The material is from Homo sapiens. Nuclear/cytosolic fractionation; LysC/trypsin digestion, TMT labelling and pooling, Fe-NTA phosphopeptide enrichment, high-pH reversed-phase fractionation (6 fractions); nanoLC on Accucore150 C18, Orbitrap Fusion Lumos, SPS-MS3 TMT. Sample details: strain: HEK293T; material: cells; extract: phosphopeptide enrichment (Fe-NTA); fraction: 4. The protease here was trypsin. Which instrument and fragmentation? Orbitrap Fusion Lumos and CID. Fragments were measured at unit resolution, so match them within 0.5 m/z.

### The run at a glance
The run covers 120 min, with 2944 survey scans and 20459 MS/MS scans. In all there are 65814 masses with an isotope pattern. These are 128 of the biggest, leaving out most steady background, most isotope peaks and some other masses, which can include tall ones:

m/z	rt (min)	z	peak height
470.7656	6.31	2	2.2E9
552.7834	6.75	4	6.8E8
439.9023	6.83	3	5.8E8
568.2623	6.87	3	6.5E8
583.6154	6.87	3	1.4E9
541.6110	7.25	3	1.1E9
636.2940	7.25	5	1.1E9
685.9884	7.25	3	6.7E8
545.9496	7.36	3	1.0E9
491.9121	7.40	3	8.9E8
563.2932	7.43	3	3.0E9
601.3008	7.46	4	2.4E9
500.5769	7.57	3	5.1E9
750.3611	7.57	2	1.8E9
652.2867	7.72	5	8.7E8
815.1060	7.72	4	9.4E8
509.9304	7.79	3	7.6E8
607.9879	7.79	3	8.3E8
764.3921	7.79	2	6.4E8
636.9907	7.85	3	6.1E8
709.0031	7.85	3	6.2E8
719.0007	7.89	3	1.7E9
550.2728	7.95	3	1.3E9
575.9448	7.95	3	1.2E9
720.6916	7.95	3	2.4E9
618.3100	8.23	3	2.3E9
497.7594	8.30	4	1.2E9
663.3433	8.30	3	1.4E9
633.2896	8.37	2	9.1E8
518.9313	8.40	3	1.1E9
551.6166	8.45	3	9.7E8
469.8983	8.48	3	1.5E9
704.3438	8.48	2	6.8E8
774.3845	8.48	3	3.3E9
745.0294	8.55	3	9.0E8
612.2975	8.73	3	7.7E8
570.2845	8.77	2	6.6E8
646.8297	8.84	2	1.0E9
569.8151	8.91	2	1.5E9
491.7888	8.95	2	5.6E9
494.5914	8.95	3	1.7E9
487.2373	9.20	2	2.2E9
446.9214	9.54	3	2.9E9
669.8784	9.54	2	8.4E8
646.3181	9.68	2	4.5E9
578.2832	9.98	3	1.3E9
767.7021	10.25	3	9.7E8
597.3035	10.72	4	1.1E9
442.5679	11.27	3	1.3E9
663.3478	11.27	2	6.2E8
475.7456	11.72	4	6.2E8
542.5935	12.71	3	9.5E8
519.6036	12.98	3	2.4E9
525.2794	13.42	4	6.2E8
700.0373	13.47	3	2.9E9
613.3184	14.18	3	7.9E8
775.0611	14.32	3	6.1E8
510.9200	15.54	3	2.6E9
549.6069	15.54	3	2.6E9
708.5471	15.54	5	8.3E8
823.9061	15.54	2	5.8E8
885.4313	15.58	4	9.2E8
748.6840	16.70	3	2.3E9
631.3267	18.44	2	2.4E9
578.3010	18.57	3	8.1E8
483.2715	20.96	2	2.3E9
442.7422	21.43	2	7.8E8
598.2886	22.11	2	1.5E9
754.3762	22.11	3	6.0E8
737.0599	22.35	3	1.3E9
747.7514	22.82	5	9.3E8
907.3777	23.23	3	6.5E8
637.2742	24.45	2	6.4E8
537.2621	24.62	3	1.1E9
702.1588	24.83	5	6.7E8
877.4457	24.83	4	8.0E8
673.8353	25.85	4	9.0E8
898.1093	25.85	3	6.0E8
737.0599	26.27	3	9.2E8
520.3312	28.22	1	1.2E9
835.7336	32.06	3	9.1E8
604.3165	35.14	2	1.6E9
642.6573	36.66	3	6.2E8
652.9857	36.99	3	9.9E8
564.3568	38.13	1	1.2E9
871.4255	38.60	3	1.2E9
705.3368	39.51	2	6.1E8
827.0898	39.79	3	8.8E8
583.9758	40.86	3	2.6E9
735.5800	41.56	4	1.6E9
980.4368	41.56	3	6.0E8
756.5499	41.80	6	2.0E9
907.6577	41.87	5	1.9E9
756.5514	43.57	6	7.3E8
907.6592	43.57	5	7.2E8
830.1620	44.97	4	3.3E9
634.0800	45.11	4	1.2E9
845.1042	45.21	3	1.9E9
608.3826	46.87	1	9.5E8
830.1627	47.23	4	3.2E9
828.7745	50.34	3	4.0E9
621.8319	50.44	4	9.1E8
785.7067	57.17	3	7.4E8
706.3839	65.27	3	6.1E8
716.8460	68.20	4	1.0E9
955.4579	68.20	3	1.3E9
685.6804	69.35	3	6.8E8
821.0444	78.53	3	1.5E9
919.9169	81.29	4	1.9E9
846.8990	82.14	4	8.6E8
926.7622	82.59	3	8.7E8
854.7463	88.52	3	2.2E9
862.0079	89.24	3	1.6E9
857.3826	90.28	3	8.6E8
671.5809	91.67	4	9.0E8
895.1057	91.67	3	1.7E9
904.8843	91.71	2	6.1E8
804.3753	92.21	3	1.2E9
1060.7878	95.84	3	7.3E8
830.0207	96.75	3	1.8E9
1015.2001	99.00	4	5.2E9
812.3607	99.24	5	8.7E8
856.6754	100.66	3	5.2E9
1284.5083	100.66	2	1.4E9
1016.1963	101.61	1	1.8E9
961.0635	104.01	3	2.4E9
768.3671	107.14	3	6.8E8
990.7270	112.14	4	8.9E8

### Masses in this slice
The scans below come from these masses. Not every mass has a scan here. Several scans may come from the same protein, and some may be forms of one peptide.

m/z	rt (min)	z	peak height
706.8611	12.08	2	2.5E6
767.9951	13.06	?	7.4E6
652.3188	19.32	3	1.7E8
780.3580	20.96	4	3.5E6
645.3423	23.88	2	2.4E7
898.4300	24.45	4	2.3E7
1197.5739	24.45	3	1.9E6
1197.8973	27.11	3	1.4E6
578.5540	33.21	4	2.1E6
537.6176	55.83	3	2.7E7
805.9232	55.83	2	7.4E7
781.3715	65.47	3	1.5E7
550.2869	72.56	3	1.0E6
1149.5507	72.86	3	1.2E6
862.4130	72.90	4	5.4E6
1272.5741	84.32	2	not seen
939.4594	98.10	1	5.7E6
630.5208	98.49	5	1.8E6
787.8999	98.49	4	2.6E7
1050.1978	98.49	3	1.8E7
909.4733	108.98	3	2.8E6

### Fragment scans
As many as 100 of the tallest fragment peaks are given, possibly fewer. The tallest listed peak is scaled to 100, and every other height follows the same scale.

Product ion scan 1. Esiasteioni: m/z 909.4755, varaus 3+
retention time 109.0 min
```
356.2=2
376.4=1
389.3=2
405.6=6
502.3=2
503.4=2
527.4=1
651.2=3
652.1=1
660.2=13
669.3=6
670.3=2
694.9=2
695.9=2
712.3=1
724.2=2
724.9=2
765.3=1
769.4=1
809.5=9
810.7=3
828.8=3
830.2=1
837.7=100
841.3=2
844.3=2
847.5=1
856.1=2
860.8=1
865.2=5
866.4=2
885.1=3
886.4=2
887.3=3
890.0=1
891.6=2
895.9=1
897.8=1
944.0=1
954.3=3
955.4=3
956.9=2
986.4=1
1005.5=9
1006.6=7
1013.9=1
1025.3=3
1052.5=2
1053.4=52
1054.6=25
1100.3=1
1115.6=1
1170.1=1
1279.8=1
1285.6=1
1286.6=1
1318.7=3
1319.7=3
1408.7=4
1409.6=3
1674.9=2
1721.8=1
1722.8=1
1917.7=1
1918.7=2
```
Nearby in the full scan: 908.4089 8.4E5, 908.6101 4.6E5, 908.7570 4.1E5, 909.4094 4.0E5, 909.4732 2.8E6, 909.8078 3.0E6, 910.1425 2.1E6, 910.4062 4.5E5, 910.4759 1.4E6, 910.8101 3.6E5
Candidates, best first:
  [TMT6plex]-TTS[Phospho]LELVPEEPSEPVPPLIVDR (60%)
  [TMT6plex]-TT[Phospho]SLELVPEEPSEPVPPLIVDR (25%)
  [TMT6plex]-T[Phospho]TSLELVPEEPSEPVPPLIVDR (10%)
Peak assignments under the best match: 809.5 -> y7 | 405.6 -> y7 2+ | 1005.5 -> y9 | 1318.7 -> y12 | 660.2 -> y12 2+ | 837.7 -> y15 2+ | 887.3 -> y16 2+ | 954.3 -> b6 | 1053.4 -> b7 | 1408.7 -> b10 | 1721.8 -> b13 | 955.4 -> b7-H3PO4 | 1052.5 -> b8-H3PO4 | 810.7 -> y7 iso1 | 1006.6 -> y9 iso1 | 1054.6 -> b7 iso1 | 1409.6 -> b10 iso1 | 1722.8 -> b13 iso1

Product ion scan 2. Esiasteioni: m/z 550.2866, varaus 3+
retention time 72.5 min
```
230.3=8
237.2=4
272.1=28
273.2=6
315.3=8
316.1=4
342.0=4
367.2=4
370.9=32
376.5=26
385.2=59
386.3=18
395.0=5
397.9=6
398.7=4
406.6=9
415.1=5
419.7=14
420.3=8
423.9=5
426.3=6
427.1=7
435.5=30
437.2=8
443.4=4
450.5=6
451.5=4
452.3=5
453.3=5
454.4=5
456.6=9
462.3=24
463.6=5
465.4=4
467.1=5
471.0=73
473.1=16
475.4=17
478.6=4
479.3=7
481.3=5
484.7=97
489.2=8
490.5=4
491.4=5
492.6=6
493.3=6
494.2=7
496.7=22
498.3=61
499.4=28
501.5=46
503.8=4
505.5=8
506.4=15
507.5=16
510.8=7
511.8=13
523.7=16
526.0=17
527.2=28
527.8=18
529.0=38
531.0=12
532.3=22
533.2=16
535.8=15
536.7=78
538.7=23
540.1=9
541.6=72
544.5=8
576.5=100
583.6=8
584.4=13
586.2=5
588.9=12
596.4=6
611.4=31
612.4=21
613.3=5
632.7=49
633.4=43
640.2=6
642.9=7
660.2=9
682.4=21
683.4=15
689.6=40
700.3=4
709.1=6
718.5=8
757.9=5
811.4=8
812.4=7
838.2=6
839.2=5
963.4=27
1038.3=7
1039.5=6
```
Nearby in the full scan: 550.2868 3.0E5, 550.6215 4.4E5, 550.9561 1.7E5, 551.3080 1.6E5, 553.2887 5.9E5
Candidates, best first:
  [TMT6plex]-SES[Phospho]PQEALLLPR (65%)
  [TMT6plex]-S[Phospho]ESPQEALLLPR (25%)
Peak assignments under the best match: 272.1 -> y2 | 385.2 -> y3 | 498.3 -> y4 | 611.4 -> y5 | 682.4 -> y6 | 838.2 -> b5 | 576.5 -> b8 2+ | 632.7 -> b9 2+ | 689.6 -> b10 2+ | 481.3 -> y4-NH3 | 435.5 -> b6-H3PO4 2+ | 475.4 -> b6-H2O 2+ | 527.2 -> b8-H3PO4 2+ | 544.5 -> parent-H2O 3+ | 386.3 -> y3 iso1

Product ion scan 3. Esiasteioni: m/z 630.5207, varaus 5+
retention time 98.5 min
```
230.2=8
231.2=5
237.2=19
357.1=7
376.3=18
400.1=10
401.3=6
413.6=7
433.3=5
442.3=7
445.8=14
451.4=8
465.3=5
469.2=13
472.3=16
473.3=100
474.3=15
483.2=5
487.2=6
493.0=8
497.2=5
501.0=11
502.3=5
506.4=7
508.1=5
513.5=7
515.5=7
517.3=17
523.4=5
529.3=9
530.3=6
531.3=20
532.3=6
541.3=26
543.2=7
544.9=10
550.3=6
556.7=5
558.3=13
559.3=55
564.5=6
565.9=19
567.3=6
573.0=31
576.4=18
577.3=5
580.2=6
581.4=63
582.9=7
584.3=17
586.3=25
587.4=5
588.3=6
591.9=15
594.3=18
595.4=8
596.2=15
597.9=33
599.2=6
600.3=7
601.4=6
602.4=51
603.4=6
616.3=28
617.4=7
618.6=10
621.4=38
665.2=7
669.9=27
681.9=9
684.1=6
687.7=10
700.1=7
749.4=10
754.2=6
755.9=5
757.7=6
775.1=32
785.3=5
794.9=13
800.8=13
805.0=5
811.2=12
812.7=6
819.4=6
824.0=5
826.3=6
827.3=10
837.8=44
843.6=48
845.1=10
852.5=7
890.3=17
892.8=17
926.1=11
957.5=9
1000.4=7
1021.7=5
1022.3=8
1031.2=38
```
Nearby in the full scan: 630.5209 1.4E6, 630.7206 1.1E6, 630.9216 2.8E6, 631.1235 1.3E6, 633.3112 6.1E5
Candidates, best first:
  [TMT6plex]-EQEPIGTDLDAVRT[Phospho]PEPLEEFPK[TMT6plex] (80%)
  [TMT6plex]-EQEPIGT[Phospho]DLDAVRTPEPLEEFPK[TMT6plex] (20%)
Peak assignments under the best match: 376.3 -> y1 | 473.3 -> y2 | 237.2 -> y2 2+ | 749.4 -> y4 | 544.9 -> y7 2+ | 775.1 -> y18 3+ | 487.2 -> b2 | 616.3 -> b3 | 1031.2 -> b16 2+ | 602.4 -> y3-H2O | 469.2 -> b2-H2O | 957.5 -> b15-H2O 2+ | 588.3 -> a3 | 827.3 -> b13 2+ or y12-H3PO4 2+ | 474.3 -> y2 iso1 | 617.4 -> b3 iso1

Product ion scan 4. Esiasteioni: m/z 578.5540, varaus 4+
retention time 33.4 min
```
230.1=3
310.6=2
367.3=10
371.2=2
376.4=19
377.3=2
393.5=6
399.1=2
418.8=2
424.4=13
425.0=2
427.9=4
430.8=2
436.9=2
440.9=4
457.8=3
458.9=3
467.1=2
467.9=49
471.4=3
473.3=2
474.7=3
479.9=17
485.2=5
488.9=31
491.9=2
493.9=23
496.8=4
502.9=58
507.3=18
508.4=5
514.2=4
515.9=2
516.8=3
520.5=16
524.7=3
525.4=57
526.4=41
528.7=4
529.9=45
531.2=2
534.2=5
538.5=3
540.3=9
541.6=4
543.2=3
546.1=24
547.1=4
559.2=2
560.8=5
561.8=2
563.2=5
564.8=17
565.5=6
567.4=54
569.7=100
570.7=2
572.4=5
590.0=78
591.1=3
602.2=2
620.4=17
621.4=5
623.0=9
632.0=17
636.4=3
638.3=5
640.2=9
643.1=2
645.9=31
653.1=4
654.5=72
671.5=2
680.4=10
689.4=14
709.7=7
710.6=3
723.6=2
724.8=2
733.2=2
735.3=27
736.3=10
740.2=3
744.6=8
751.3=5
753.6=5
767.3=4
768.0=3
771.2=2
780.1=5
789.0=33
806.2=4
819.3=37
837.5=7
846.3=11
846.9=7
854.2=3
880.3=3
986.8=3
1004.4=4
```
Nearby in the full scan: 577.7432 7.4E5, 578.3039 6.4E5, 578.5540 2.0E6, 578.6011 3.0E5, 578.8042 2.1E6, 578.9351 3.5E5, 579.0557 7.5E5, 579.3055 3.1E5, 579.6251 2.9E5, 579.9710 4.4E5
Candidates, best first:
  [TMT6plex]-YNLDAS[Dehydrated]EEEDSNK[TMT6plex]K[TMT6plex] (65%)
  [TMT6plex]-YNLDASE[Dehydrated]EEDSNK[TMT6plex]K[TMT6plex] (20%)
Peak assignments under the best match: 376.4 -> y1 | 367.3 -> y2 2+ | 424.4 -> y3 2+ | 467.9 -> y4 2+ | 525.4 -> y5 2+ | 590.0 -> y6 2+ | 654.5 -> y7 2+ | 479.9 -> y8 3+ | 789.0 -> y10 2+ | 846.3 -> y11 2+ | 564.8 -> y11 3+ | 507.3 -> b2 | 620.4 -> b3 | 735.3 -> b4 | 1004.4 -> b7 | 502.9 -> b7 2+ | 567.4 -> b8 2+ | 632.0 -> b9 2+ | 689.4 -> b10 2+ | 744.6 -> y9-H2O 2+ | 493.9 -> b7-H2O 2+ | 623.0 -> b9-H2O 2+ | 680.4 -> b10-H2O 2+ | 377.3 -> y1 iso1 | 508.4 -> b2 iso1 | 621.4 -> b3 iso1 | 736.3 -> b4 iso1

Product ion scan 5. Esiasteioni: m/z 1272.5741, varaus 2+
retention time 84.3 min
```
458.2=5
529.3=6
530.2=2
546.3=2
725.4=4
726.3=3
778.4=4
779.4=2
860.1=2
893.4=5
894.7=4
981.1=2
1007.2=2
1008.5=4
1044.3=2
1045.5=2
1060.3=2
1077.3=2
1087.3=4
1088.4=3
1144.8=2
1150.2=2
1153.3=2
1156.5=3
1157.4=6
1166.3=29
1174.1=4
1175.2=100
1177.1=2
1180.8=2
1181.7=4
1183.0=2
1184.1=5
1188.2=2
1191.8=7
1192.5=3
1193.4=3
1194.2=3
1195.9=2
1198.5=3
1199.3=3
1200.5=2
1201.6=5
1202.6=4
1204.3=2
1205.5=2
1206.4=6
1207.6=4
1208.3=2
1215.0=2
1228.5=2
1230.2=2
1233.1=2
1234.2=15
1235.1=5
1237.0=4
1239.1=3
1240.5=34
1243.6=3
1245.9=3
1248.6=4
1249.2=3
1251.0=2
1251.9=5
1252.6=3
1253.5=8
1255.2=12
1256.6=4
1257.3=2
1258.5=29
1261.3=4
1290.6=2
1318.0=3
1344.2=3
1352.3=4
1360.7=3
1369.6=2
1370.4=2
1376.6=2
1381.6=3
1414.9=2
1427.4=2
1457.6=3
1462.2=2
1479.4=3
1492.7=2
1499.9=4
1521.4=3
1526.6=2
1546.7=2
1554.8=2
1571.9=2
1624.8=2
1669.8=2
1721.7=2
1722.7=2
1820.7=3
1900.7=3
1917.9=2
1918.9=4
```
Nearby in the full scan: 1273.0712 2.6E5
Candidates, best first:
  [TMT6plex]-EVAPVTNFS[Phospho]DS[Phospho]DDTMVAK[TMT6plex] (75%)
  [TMT6plex]-EVAPVT[Phospho]NFSDS[Phospho]DDTMVAK[TMT6plex] (15%)
Peak assignments under the best match: 546.3 -> y3 | 778.4 -> y5 | 893.4 -> y6 | 1008.5 -> y7 | 1175.2 -> y8 | 1290.6 -> y9 | 1457.6 -> y10 | 458.2 -> b2 | 725.4 -> b5 | 1369.6 -> b10 | 1077.3 -> y8-H3PO4 | 1157.4 -> y8-H2O | 1192.5 -> y9-H3PO4 | 1721.7 -> y13-H3PO4 | 1820.7 -> y14-H3PO4 | 1917.9 -> y15-H3PO4 | 1156.5 -> b9-H3PO4 | 779.4 -> y5 iso1 | 1370.4 -> b10 iso1 | 1722.7 -> y13-H3PO4 iso1

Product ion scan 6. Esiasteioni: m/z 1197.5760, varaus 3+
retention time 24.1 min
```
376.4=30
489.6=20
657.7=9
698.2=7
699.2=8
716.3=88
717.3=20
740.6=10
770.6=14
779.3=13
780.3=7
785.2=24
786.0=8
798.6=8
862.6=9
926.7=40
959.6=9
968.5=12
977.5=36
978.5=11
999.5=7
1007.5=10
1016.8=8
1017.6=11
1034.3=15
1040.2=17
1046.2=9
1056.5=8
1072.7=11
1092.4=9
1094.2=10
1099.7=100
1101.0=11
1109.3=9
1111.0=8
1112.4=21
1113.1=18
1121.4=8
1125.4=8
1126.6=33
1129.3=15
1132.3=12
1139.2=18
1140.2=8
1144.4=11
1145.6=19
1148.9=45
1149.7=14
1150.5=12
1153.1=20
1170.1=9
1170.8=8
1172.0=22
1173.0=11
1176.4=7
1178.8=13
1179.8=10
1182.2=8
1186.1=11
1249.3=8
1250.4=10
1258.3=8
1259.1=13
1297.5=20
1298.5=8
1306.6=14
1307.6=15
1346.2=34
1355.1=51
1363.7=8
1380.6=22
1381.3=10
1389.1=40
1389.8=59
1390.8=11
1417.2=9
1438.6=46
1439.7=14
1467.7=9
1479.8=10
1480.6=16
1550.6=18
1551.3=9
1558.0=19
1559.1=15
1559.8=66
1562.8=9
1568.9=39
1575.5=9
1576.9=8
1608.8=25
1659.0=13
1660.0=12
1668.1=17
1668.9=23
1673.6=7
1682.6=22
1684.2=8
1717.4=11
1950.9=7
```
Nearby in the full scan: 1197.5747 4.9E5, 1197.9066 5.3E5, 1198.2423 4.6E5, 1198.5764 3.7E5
Candidates, best first:
  [TMT6plex]-NGSLDSPGK[TMT6plex]QDT[Phospho]EEDEEEDEK[TMT6plex]DK[TMT6plex] (85%)
Peak assignments: 376.4 -> y1 | 977.5 -> y4 | 1092.4 -> y5 | 1479.8 -> y8 | 740.6 -> y8 2+ | 862.6 -> y10 2+ | 926.7 -> y11 2+ | 1017.6 -> y12 2+ | 1139.2 -> y14 2+ | 1346.2 -> y16 2+ | 1438.6 -> y18 2+ | 716.3 -> b5 | 779.3 -> b11 2+ | 1056.5 -> b15 2+ | 1121.4 -> b16 2+ | 1250.4 -> b18 2+ | 1307.6 -> b19 2+ | 1550.6 -> b21 2+ | 1034.3 -> b21 3+ | 968.5 -> y12-H3PO4 2+ | 1389.1 -> y18-H3PO4 2+ | 698.2 -> b5-H2O | 699.2 -> b5-NH3 | 770.6 -> b11-H2O 2+ | 1007.5 -> b15-H3PO4 2+ | 1176.4 -> b17-H2O 2+ | 717.3 -> b5 iso1 | 978.5 -> y4 iso1

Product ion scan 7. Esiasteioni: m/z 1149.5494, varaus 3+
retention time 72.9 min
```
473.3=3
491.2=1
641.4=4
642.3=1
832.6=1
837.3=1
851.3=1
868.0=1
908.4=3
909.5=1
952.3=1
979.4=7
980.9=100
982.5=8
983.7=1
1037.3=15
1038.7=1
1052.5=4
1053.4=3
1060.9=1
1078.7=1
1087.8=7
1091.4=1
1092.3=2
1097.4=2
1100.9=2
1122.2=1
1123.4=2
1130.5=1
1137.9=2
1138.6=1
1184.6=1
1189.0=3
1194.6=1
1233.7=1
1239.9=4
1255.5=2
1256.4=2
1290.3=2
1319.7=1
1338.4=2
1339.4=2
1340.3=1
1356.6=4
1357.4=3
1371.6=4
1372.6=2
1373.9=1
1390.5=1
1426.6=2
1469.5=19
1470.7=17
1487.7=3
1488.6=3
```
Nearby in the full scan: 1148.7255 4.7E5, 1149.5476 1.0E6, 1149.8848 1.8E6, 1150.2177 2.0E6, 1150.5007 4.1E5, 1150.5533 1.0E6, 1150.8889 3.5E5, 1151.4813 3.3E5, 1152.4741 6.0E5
Candidates, best first:
  [Acetyl]-S[Phospho]EAGEATTTTTTTLPQAPTEAAAAAPQDPAPK[TMT6plex] (50%)
  [Acetyl]-SEAGEAT[Phospho]TTTTTTLPQAPTEAAAAAPQDPAPK[TMT6plex] (25%)
  [Acetyl]-SEAGEATT[Phospho]TTTTTLPQAPTEAAAAAPQDPAPK[TMT6plex] (10%)
Peak assignments under the best match: 473.3 -> y2 | 641.4 -> y4 | 1052.5 -> y8 | 980.9 -> y18 2+ | 1037.3 -> y19 2+ | 1087.8 -> y20 2+ | 1255.5 -> b12-H2O | 1356.6 -> b13-H2O | 1469.5 -> b14-H2O | 982.5 -> b19-H2O 2+ | 642.3 -> y4 iso1 | 1053.4 -> y8 iso1 | 1256.4 -> b12-H2O iso1 | 1357.4 -> b13-H2O iso1 | 1470.7 -> b14-H2O iso1

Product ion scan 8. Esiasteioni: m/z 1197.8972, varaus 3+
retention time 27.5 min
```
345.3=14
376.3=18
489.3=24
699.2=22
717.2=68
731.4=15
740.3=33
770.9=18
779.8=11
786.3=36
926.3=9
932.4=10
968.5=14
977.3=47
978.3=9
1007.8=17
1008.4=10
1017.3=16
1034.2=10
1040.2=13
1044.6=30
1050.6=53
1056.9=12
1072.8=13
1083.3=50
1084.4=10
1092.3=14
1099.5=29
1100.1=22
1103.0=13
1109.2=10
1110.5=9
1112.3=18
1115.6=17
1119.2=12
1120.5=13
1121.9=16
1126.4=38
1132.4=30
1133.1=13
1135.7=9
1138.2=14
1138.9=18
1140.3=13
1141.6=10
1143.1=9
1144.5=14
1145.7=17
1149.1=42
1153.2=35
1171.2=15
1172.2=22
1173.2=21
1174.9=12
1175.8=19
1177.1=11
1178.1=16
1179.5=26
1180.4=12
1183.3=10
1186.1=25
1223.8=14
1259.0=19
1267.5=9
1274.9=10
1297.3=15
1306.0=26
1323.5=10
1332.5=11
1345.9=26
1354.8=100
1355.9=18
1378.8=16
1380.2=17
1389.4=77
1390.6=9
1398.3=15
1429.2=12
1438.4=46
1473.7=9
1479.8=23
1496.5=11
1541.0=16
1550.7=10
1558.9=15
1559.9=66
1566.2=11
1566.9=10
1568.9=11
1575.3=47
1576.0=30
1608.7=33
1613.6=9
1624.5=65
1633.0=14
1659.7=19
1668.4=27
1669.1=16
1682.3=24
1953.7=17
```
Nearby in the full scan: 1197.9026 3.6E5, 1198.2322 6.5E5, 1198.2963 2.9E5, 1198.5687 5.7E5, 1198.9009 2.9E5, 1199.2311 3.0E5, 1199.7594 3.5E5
Relative to scan 6, this peptide measures about 0.96 Da heavier. Shared peaks include scan 6's b15 2+, y1, y8, y8 2+ and y18 2+.
Candidates, best first:
  [TMT6plex]-N[Deamidated]GSLDS[Phospho]PGK[TMT6plex]QDTEEDEEEDEK[TMT6plex]DK[TMT6plex] (80%)
Peak assignments: 376.3 -> y1 | 1479.8 -> y8 | 740.3 -> y8 2+ | 1953.7 -> y12 | 1099.5 -> y14 2+ | 1306.0 -> y16 2+ | 1354.8 -> y17 2+ | 1438.4 -> y18 2+ | 1624.5 -> y22 2+ | 1083.3 -> y22 3+ | 345.3 -> b1 | 489.3 -> b3 | 717.2 -> b5 | 1056.9 -> b15 2+ | 1121.9 -> b16 2+ | 1186.1 -> b17 2+ | 1608.7 -> b22 2+ | 1389.4 -> y18-H3PO4 2+ | 1575.3 -> y22-H3PO4 2+ | 1050.6 -> y22-H3PO4 3+ | 786.3 -> b6-H3PO4 | 770.9 -> b11-H3PO4 2+ | 1177.1 -> b17-H2O 2+ | 1259.0 -> b19-H3PO4 2+ | 1323.5 -> b20-H3PO4 2+ | 1559.9 -> b22-H3PO4 2+ | 977.3 -> y12 2+ or y4 | 1072.8 -> b16-H3PO4 2+ or b22 3+

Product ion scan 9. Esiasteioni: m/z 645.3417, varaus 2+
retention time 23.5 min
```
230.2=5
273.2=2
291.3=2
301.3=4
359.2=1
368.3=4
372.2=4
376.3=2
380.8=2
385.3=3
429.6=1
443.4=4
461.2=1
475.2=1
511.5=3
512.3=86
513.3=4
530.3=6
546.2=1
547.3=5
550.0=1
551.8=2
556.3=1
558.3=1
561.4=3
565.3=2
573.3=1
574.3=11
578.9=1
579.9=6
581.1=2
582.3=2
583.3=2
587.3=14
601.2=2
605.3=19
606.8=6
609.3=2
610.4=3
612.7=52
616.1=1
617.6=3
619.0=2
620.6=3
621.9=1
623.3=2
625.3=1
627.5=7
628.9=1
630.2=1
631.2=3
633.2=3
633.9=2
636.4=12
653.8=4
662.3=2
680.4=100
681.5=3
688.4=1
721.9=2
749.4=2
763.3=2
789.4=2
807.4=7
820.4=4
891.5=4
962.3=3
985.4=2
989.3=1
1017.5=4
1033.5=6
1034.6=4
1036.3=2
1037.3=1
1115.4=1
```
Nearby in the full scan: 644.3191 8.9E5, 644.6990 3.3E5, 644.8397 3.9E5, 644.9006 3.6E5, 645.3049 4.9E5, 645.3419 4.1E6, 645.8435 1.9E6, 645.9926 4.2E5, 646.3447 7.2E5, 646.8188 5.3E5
Candidates, best first:
  [TMT6plex]-AAAS[Phospho]PPTPIR (80%)
  [TMT6plex]-AAASPPT[Phospho]PIR (20%)
Peak assignments under the best match: 385.3 -> y3 | 680.4 -> y6 | 301.3 -> b1 | 372.2 -> b2 | 443.4 -> b3 | 610.4 -> b4 | 368.3 -> y3-NH3 | 749.4 -> y7-H3PO4 | 820.4 -> y8-H3PO4 | 891.5 -> y9-H3PO4 | 512.3 -> b4-H3PO4 | 609.3 -> b5-H3PO4 | 807.4 -> b7-H3PO4 | 1017.5 -> b9-H3PO4 | 582.3 -> a4 | 636.4 -> parent-H2O 2+ | 513.3 -> b4-H3PO4 iso1 | 681.5 -> y6 iso1

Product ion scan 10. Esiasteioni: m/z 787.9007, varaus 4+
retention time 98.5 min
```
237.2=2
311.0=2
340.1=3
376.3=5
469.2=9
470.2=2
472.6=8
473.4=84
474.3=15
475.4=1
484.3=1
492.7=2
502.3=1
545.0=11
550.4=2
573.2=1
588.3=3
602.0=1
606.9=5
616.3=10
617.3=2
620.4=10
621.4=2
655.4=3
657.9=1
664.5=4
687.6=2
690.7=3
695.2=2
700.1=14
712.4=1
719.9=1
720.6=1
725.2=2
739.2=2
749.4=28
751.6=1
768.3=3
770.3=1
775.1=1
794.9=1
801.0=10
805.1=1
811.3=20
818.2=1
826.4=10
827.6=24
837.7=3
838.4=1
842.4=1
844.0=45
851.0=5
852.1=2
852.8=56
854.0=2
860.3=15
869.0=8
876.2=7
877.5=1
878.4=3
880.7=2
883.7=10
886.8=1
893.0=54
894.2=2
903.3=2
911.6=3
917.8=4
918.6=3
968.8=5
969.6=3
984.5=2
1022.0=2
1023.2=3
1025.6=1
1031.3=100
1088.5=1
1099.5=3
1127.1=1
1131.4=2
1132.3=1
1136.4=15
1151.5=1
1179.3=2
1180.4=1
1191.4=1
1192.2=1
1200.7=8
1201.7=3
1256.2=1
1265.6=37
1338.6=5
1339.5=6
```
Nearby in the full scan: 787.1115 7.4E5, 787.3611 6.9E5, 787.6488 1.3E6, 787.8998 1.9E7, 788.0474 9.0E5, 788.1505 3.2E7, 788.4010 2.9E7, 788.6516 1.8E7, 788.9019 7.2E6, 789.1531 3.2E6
Candidates, best first:
  [TMT6plex]-EQEPIGTDLDAVRT[Phospho]PEPLEEFPK[TMT6plex] (99%)
Peak assignments: 376.3 -> y1 | 473.4 -> y2 | 237.2 -> y2 2+ | 620.4 -> y3 | 878.4 -> y5 | 545.0 -> y7 2+ | 876.2 -> y12 2+ | 911.6 -> y13 2+ | 616.3 -> b3 | 883.7 -> b6 | 984.5 -> b7 | 1099.5 -> b8 | 700.1 -> b11 2+ | 827.6 -> b13 2+ | 1031.3 -> b16 2+ | 1136.4 -> b18 2+ | 1265.6 -> b20 2+ | 469.2 -> b2-H2O | 869.0 -> b14-H3PO4 2+ | 1022.0 -> b16-H2O 2+ | 588.3 -> a3 | 749.4 -> y4 or b12 2+ | 826.4 -> b5 or y11 2+ | 470.2 -> b2-H2O iso1 | 474.3 -> y2 iso1 | 617.3 -> b3 iso1 | 621.4 -> y3 iso1

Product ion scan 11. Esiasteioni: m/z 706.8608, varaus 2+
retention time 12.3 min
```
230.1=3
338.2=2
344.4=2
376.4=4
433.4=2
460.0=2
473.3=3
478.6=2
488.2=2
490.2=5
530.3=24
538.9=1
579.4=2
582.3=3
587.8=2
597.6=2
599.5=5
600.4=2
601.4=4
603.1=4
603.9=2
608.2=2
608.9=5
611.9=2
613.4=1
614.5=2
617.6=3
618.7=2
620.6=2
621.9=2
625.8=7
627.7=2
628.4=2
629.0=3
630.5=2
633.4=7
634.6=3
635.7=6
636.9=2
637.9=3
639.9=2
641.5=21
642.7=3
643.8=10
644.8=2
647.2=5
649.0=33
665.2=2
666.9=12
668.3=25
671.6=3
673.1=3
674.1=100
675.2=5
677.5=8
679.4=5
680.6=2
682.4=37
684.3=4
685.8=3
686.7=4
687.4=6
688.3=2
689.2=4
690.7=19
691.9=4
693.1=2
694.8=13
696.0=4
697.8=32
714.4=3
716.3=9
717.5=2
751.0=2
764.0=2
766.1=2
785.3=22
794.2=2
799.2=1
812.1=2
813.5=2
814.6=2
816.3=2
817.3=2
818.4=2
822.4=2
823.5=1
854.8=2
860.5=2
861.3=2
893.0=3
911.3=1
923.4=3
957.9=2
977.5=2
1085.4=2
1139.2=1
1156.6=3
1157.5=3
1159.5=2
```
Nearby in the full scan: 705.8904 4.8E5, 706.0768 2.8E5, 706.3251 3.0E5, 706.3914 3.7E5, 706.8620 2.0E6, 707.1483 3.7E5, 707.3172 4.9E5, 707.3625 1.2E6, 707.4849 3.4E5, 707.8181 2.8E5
Candidates, best first:
  [TMT6plex]-NGSLDS[Phospho]PGK[TMT6plex] (99%)
Peak assignments: 376.4 -> y1 | 530.3 -> y3 | 488.2 -> b3 | 601.4 -> b4 | 716.3 -> b5 | 599.5 -> y4-H3PO4 | 679.4 -> y4-H2O | 714.4 -> y5-H3PO4 | 785.3 -> b6-H3PO4 | 697.8 -> parent-H2O 2+ | 600.4 -> y4-H3PO4 iso1 | 680.6 -> y4-H2O iso1 | 717.5 -> b5 iso1

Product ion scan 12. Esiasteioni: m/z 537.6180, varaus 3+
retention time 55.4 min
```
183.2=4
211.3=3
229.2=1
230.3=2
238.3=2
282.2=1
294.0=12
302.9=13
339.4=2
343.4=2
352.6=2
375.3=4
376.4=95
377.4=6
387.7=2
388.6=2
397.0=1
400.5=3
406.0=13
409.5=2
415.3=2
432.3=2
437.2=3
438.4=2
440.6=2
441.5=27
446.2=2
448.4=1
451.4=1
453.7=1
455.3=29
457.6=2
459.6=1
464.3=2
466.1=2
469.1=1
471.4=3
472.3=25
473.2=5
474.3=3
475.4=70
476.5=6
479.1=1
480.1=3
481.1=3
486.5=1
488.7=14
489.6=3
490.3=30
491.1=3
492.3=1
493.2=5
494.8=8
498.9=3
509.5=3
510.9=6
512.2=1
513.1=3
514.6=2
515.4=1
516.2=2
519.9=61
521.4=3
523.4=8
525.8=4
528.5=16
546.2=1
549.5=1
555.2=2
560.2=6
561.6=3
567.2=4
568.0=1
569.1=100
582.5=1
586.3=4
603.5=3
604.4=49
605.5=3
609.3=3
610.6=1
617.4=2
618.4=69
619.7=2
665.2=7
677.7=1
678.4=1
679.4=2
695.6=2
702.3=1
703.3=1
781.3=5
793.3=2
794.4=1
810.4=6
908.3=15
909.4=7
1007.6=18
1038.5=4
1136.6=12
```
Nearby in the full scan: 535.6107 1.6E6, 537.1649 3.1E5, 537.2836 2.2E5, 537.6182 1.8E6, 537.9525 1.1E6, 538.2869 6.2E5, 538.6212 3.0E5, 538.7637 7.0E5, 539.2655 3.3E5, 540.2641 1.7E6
Candidates, best first:
  [TMT6plex]-LEPGS[Phospho]DVEVK[TMT6plex] (99%)
Peak assignments: 376.4 -> y1 | 475.4 -> y2 | 604.4 -> y3 | 302.9 -> y3 2+ | 472.3 -> b2 | 908.3 -> b6 | 1007.6 -> b7 | 1136.6 -> b8 | 569.1 -> b8 2+ | 618.4 -> b9 2+ | 521.4 -> y8-H3PO4 2+ | 810.4 -> b6-H3PO4 | 406.0 -> b6-H3PO4 2+ | 1038.5 -> b8-H3PO4 | 519.9 -> b8-H3PO4 2+ | 377.4 -> y1 iso1 | 473.2 -> b2 iso1 | 476.5 -> y2 iso1 | 605.5 -> y3 iso1

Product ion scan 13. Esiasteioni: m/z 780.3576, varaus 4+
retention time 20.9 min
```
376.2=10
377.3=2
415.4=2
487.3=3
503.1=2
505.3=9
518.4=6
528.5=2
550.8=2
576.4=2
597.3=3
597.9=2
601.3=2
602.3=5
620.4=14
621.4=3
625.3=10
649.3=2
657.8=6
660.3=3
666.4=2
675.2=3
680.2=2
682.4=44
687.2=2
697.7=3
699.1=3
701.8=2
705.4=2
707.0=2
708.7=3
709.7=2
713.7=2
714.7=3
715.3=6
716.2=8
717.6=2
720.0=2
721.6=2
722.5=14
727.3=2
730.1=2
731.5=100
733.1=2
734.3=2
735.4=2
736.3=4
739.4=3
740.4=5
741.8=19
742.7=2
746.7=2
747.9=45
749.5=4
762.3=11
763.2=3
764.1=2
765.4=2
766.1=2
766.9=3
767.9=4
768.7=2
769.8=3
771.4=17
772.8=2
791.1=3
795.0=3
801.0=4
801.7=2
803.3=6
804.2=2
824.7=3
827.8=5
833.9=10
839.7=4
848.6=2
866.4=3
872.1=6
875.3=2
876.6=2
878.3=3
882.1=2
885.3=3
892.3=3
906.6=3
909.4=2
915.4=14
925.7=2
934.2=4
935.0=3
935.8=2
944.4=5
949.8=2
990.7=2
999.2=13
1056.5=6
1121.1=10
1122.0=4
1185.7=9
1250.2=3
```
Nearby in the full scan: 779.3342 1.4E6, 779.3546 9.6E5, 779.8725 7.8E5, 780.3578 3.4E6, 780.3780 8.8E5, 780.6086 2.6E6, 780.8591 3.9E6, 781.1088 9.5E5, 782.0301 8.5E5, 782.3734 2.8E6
Compared with scan 6, the neutral mass is about 472.30 Da lighter. The peaks in common include that scan's b16 2+ and y1. Shifted by that mass: that scan's y4 to 505.3 (y2 here), y5 to 620.4 (y3 here).
Candidates, best first:
  [TMT6plex]-NGSLDS[Phospho]PGK[TMT6plex]QDTEEDEEEDEK[TMT6plex] (50%)
  [TMT6plex]-NGSLDSPGK[TMT6plex]QDT[Phospho]EEDEEEDEK[TMT6plex] (45%)
Peak assignments under the best match: 376.2 -> y1 | 505.3 -> y2 | 620.4 -> y3 | 749.5 -> y4 | 741.8 -> y10 2+ | 762.3 -> b10 2+ | 999.2 -> b14 2+ | 1121.1 -> b16 2+ | 1185.7 -> b17 2+ | 487.3 -> y2-H2O | 602.3 -> y3-H2O | 377.3 -> y1 iso1 | 621.4 -> y3 iso1

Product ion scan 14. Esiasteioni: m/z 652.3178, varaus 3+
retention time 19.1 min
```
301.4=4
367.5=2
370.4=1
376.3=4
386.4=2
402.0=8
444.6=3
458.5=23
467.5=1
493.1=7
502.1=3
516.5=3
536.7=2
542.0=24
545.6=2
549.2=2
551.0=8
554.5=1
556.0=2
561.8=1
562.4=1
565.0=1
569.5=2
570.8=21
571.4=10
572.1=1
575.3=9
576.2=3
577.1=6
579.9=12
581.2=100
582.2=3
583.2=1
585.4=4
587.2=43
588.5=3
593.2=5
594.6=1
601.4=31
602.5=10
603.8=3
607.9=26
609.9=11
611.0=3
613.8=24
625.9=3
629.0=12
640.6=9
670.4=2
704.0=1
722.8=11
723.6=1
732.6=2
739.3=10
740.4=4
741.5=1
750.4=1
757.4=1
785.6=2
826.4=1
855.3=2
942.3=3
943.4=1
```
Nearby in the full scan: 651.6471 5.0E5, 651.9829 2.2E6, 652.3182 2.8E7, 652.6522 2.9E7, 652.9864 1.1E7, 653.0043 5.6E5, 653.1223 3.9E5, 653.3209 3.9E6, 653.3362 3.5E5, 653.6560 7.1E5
Candidates, best first:
  [TMT6plex]-RYPSS[Phospho]ISSS[Phospho]PQK[TMT6plex] (65%)
  [TMT6plex]-RYPS[Phospho]SISSS[Phospho]PQK[TMT6plex] (20%)
  [TMT6plex]-RYPSSIS[Phospho]SS[Phospho]PQK[TMT6plex] (5%)
Peak assignments under the best match: 376.3 -> y1 | 601.4 -> y3 | 301.4 -> y3 2+ | 942.3 -> y6 | 549.2 -> b2 | 551.0 -> b7 2+ | 402.0 -> b5-H3PO4 2+ | 458.5 -> b6-H3PO4 2+ | 502.1 -> b7-H3PO4 2+ | 542.0 -> b7-H2O 2+ | 585.4 -> b8-H2O 2+ | 629.0 -> b9-H3PO4 2+ | 602.5 -> y3 iso1 | 943.4 -> y6 iso1

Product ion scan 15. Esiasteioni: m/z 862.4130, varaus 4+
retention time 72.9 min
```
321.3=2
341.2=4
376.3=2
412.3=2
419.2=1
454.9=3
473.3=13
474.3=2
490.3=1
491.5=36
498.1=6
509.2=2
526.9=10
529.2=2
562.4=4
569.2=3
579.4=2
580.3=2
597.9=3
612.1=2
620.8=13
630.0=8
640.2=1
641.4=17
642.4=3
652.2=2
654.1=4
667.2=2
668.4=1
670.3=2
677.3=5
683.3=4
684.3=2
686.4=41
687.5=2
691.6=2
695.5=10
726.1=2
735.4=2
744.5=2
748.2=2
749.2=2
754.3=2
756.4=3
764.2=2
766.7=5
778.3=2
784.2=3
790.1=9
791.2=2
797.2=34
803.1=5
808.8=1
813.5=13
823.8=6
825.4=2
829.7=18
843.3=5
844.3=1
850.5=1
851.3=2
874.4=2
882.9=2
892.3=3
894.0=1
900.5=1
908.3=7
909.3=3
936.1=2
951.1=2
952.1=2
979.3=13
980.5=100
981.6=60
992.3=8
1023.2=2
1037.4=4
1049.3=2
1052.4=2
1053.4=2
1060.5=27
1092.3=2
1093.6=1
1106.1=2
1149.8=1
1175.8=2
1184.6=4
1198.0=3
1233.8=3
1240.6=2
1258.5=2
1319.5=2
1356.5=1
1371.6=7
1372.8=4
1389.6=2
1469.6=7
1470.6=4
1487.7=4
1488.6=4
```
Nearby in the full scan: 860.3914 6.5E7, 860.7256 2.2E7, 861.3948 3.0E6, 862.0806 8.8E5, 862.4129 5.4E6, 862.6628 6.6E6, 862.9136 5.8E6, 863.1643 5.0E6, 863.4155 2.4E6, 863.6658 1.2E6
Candidates, best first:
  [Acetyl]-S[Phospho]EAGEATTTTTTTLPQAPTEAAAAAPQDPAPK[TMT6plex] (90%)
Peak assignments: 376.3 -> y1 | 473.3 -> y2 | 641.4 -> y4 | 756.4 -> y5 | 491.5 -> y7 2+ | 526.9 -> y8 2+ | 562.4 -> y9 2+ | 597.9 -> y10 2+ | 980.5 -> y18 2+ | 1037.4 -> y19 2+ | 667.2 -> b6 | 1198.0 -> b24 2+ | 498.1 -> b5-H3PO4 | 569.2 -> b6-H3PO4 | 670.3 -> b7-H3PO4 | 1469.6 -> b14-H2O | 843.3 -> b17-H3PO4 2+ | 1184.6 -> b25-H3PO4 2+ | 695.5 -> b14-H3PO4 2+ or b21-H3PO4 3+ | 474.3 -> y2 iso1 | 642.4 -> y4 iso1 | 1470.6 -> b14-H2O iso1

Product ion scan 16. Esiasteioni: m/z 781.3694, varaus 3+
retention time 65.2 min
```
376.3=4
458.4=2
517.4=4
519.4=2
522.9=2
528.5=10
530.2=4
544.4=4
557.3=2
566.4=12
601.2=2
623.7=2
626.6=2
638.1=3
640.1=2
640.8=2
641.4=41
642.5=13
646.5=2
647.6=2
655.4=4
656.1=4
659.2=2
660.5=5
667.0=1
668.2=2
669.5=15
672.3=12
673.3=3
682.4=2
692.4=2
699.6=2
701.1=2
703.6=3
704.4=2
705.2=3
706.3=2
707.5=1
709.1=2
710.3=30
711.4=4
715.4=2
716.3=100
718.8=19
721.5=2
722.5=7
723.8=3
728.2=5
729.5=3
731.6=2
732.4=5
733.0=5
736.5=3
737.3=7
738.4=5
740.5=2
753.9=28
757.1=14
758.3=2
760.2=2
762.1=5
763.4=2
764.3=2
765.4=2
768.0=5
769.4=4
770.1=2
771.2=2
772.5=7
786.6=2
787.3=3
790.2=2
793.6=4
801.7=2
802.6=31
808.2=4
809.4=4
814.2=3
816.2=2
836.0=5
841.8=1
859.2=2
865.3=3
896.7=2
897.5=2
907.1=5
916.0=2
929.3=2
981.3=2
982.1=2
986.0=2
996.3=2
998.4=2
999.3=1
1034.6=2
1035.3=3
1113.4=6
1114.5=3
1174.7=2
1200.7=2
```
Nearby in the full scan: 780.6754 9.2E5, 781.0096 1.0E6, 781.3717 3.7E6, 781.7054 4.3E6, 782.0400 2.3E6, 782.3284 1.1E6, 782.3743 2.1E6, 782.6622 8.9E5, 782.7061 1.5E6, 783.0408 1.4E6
Candidates, best first:
  [TMT6plex]-VEVDGS[Phospho]LSDSHVS[Phospho]PPAK[TMT6plex] (50%)
  [TMT6plex]-VEVDGSLS[Phospho]DSHVS[Phospho]PPAK[TMT6plex] (45%)
  [TMT6plex]-VEVDGSLSDS[Phospho]HVS[Phospho]PPAK[TMT6plex] (5%)
Peak assignments under the best match: 376.3 -> y1 | 544.4 -> y3 | 641.4 -> y4 | 808.2 -> y5 | 566.4 -> y8 2+ | 723.8 -> y11 2+ | 836.0 -> y13 2+ | 672.3 -> b4 | 768.0 -> b12 2+ | 710.3 -> y5-H3PO4 | 517.4 -> y8-H3PO4 2+ | 669.5 -> b11-H3PO4 2+ | 802.6 -> b13-H3PO4 2+ | 642.5 -> y4 iso1 | 673.3 -> b4 iso1

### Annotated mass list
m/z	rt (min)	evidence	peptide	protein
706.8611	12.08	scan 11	[TMT6plex]-NGSLDS[Phospho]PGK[TMT6plex]	NUDC
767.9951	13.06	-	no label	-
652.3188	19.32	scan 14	[TMT6plex]-RYPSS[Phospho]ISSS[Phospho]PQK[TMT6plex] (site uncertain)	UBAP2L
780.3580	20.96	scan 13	[TMT6plex]-NGSLDS[Phospho]PGK[TMT6plex]QDTEEDEEEDEK[TMT6plex] (site uncertain)	NUDC
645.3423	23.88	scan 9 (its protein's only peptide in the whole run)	[TMT6plex]-AAAS[Phospho]PPTPIR (site uncertain)	PSRC1 (rests on one peptide)
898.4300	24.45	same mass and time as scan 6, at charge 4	[TMT6plex]-NGSLDSPGK[TMT6plex]QDT[Phospho]EEDEEEDEK[TMT6plex]DK[TMT6plex]	NUDC
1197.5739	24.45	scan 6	[TMT6plex]-NGSLDSPGK[TMT6plex]QDT[Phospho]EEDEEEDEK[TMT6plex]DK[TMT6plex]	NUDC
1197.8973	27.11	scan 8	[TMT6plex]-N[Deamidated]GSLDS[Phospho]PGK[TMT6plex]QDTEEDEEEDEK[TMT6plex]DK[TMT6plex] (uncertain)	NUDC, if the peptide is right
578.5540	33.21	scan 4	[TMT6plex]-YNLDAS[Dehydrated]EEEDSNK[TMT6plex]K[TMT6plex] (site uncertain)	ZRANB2
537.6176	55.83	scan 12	[TMT6plex]-LEPGS[Phospho]DVEVK[TMT6plex]	ATAD2B
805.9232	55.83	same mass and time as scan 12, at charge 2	[TMT6plex]-LEPGS[Phospho]DVEVK[TMT6plex]	ATAD2B
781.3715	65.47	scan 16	[TMT6plex]-VEVDGS[Phospho]LSDSHVS[Phospho]PPAK[TMT6plex] (site uncertain)	ATAD2B
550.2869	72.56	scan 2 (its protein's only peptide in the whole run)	[TMT6plex]-SES[Phospho]PQEALLLPR (site uncertain)	SAMD11 (rests on one peptide)
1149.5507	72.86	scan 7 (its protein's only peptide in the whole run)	[Acetyl]-S[Phospho]EAGEATTTTTTTLPQAPTEAAAAAPQDPAPK[TMT6plex] (site uncertain)	YBX3 (rests on one peptide)
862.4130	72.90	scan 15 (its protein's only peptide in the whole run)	[Acetyl]-S[Phospho]EAGEATTTTTTTLPQAPTEAAAAAPQDPAPK[TMT6plex]	YBX3 (rests on one peptide)
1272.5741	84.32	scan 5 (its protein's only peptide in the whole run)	[TMT6plex]-EVAPVTNFS[Phospho]DS[Phospho]DDTMVAK[TMT6plex] (site uncertain)	GPATCH2L (rests on one peptide)
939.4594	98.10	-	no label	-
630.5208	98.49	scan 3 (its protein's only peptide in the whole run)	[TMT6plex]-EQEPIGTDLDAVRT[Phospho]PEPLEEFPK[TMT6plex] (site uncertain)	MYBL2 (rests on one peptide)
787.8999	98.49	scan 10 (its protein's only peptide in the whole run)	[TMT6plex]-EQEPIGTDLDAVRT[Phospho]PEPLEEFPK[TMT6plex]	MYBL2 (rests on one peptide)
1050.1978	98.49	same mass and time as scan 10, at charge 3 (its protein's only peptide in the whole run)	[TMT6plex]-EQEPIGTDLDAVRT[Phospho]PEPLEEFPK[TMT6plex]	MYBL2 (rests on one peptide)
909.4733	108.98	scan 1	[TMT6plex]-TTS[Phospho]LELVPEEPSEPVPPLIVDR (site uncertain)	ATAD2B

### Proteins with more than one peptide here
- Scans 1, 12 and 16: 3 peptides of ATPase family AAA domain-containing protein 2B (ATAD2B, Q9ULI0). These scans cover residues 74-90, 1343-1352 and 1377-1398 of its 1458 residues.
- Scans 6, 11 and 13: 3 peptides of Nuclear migration protein nudC (NUDC, Q9Y266). These scans cover residues 134-156 of its 331 residues. Scan 8 may belong here too.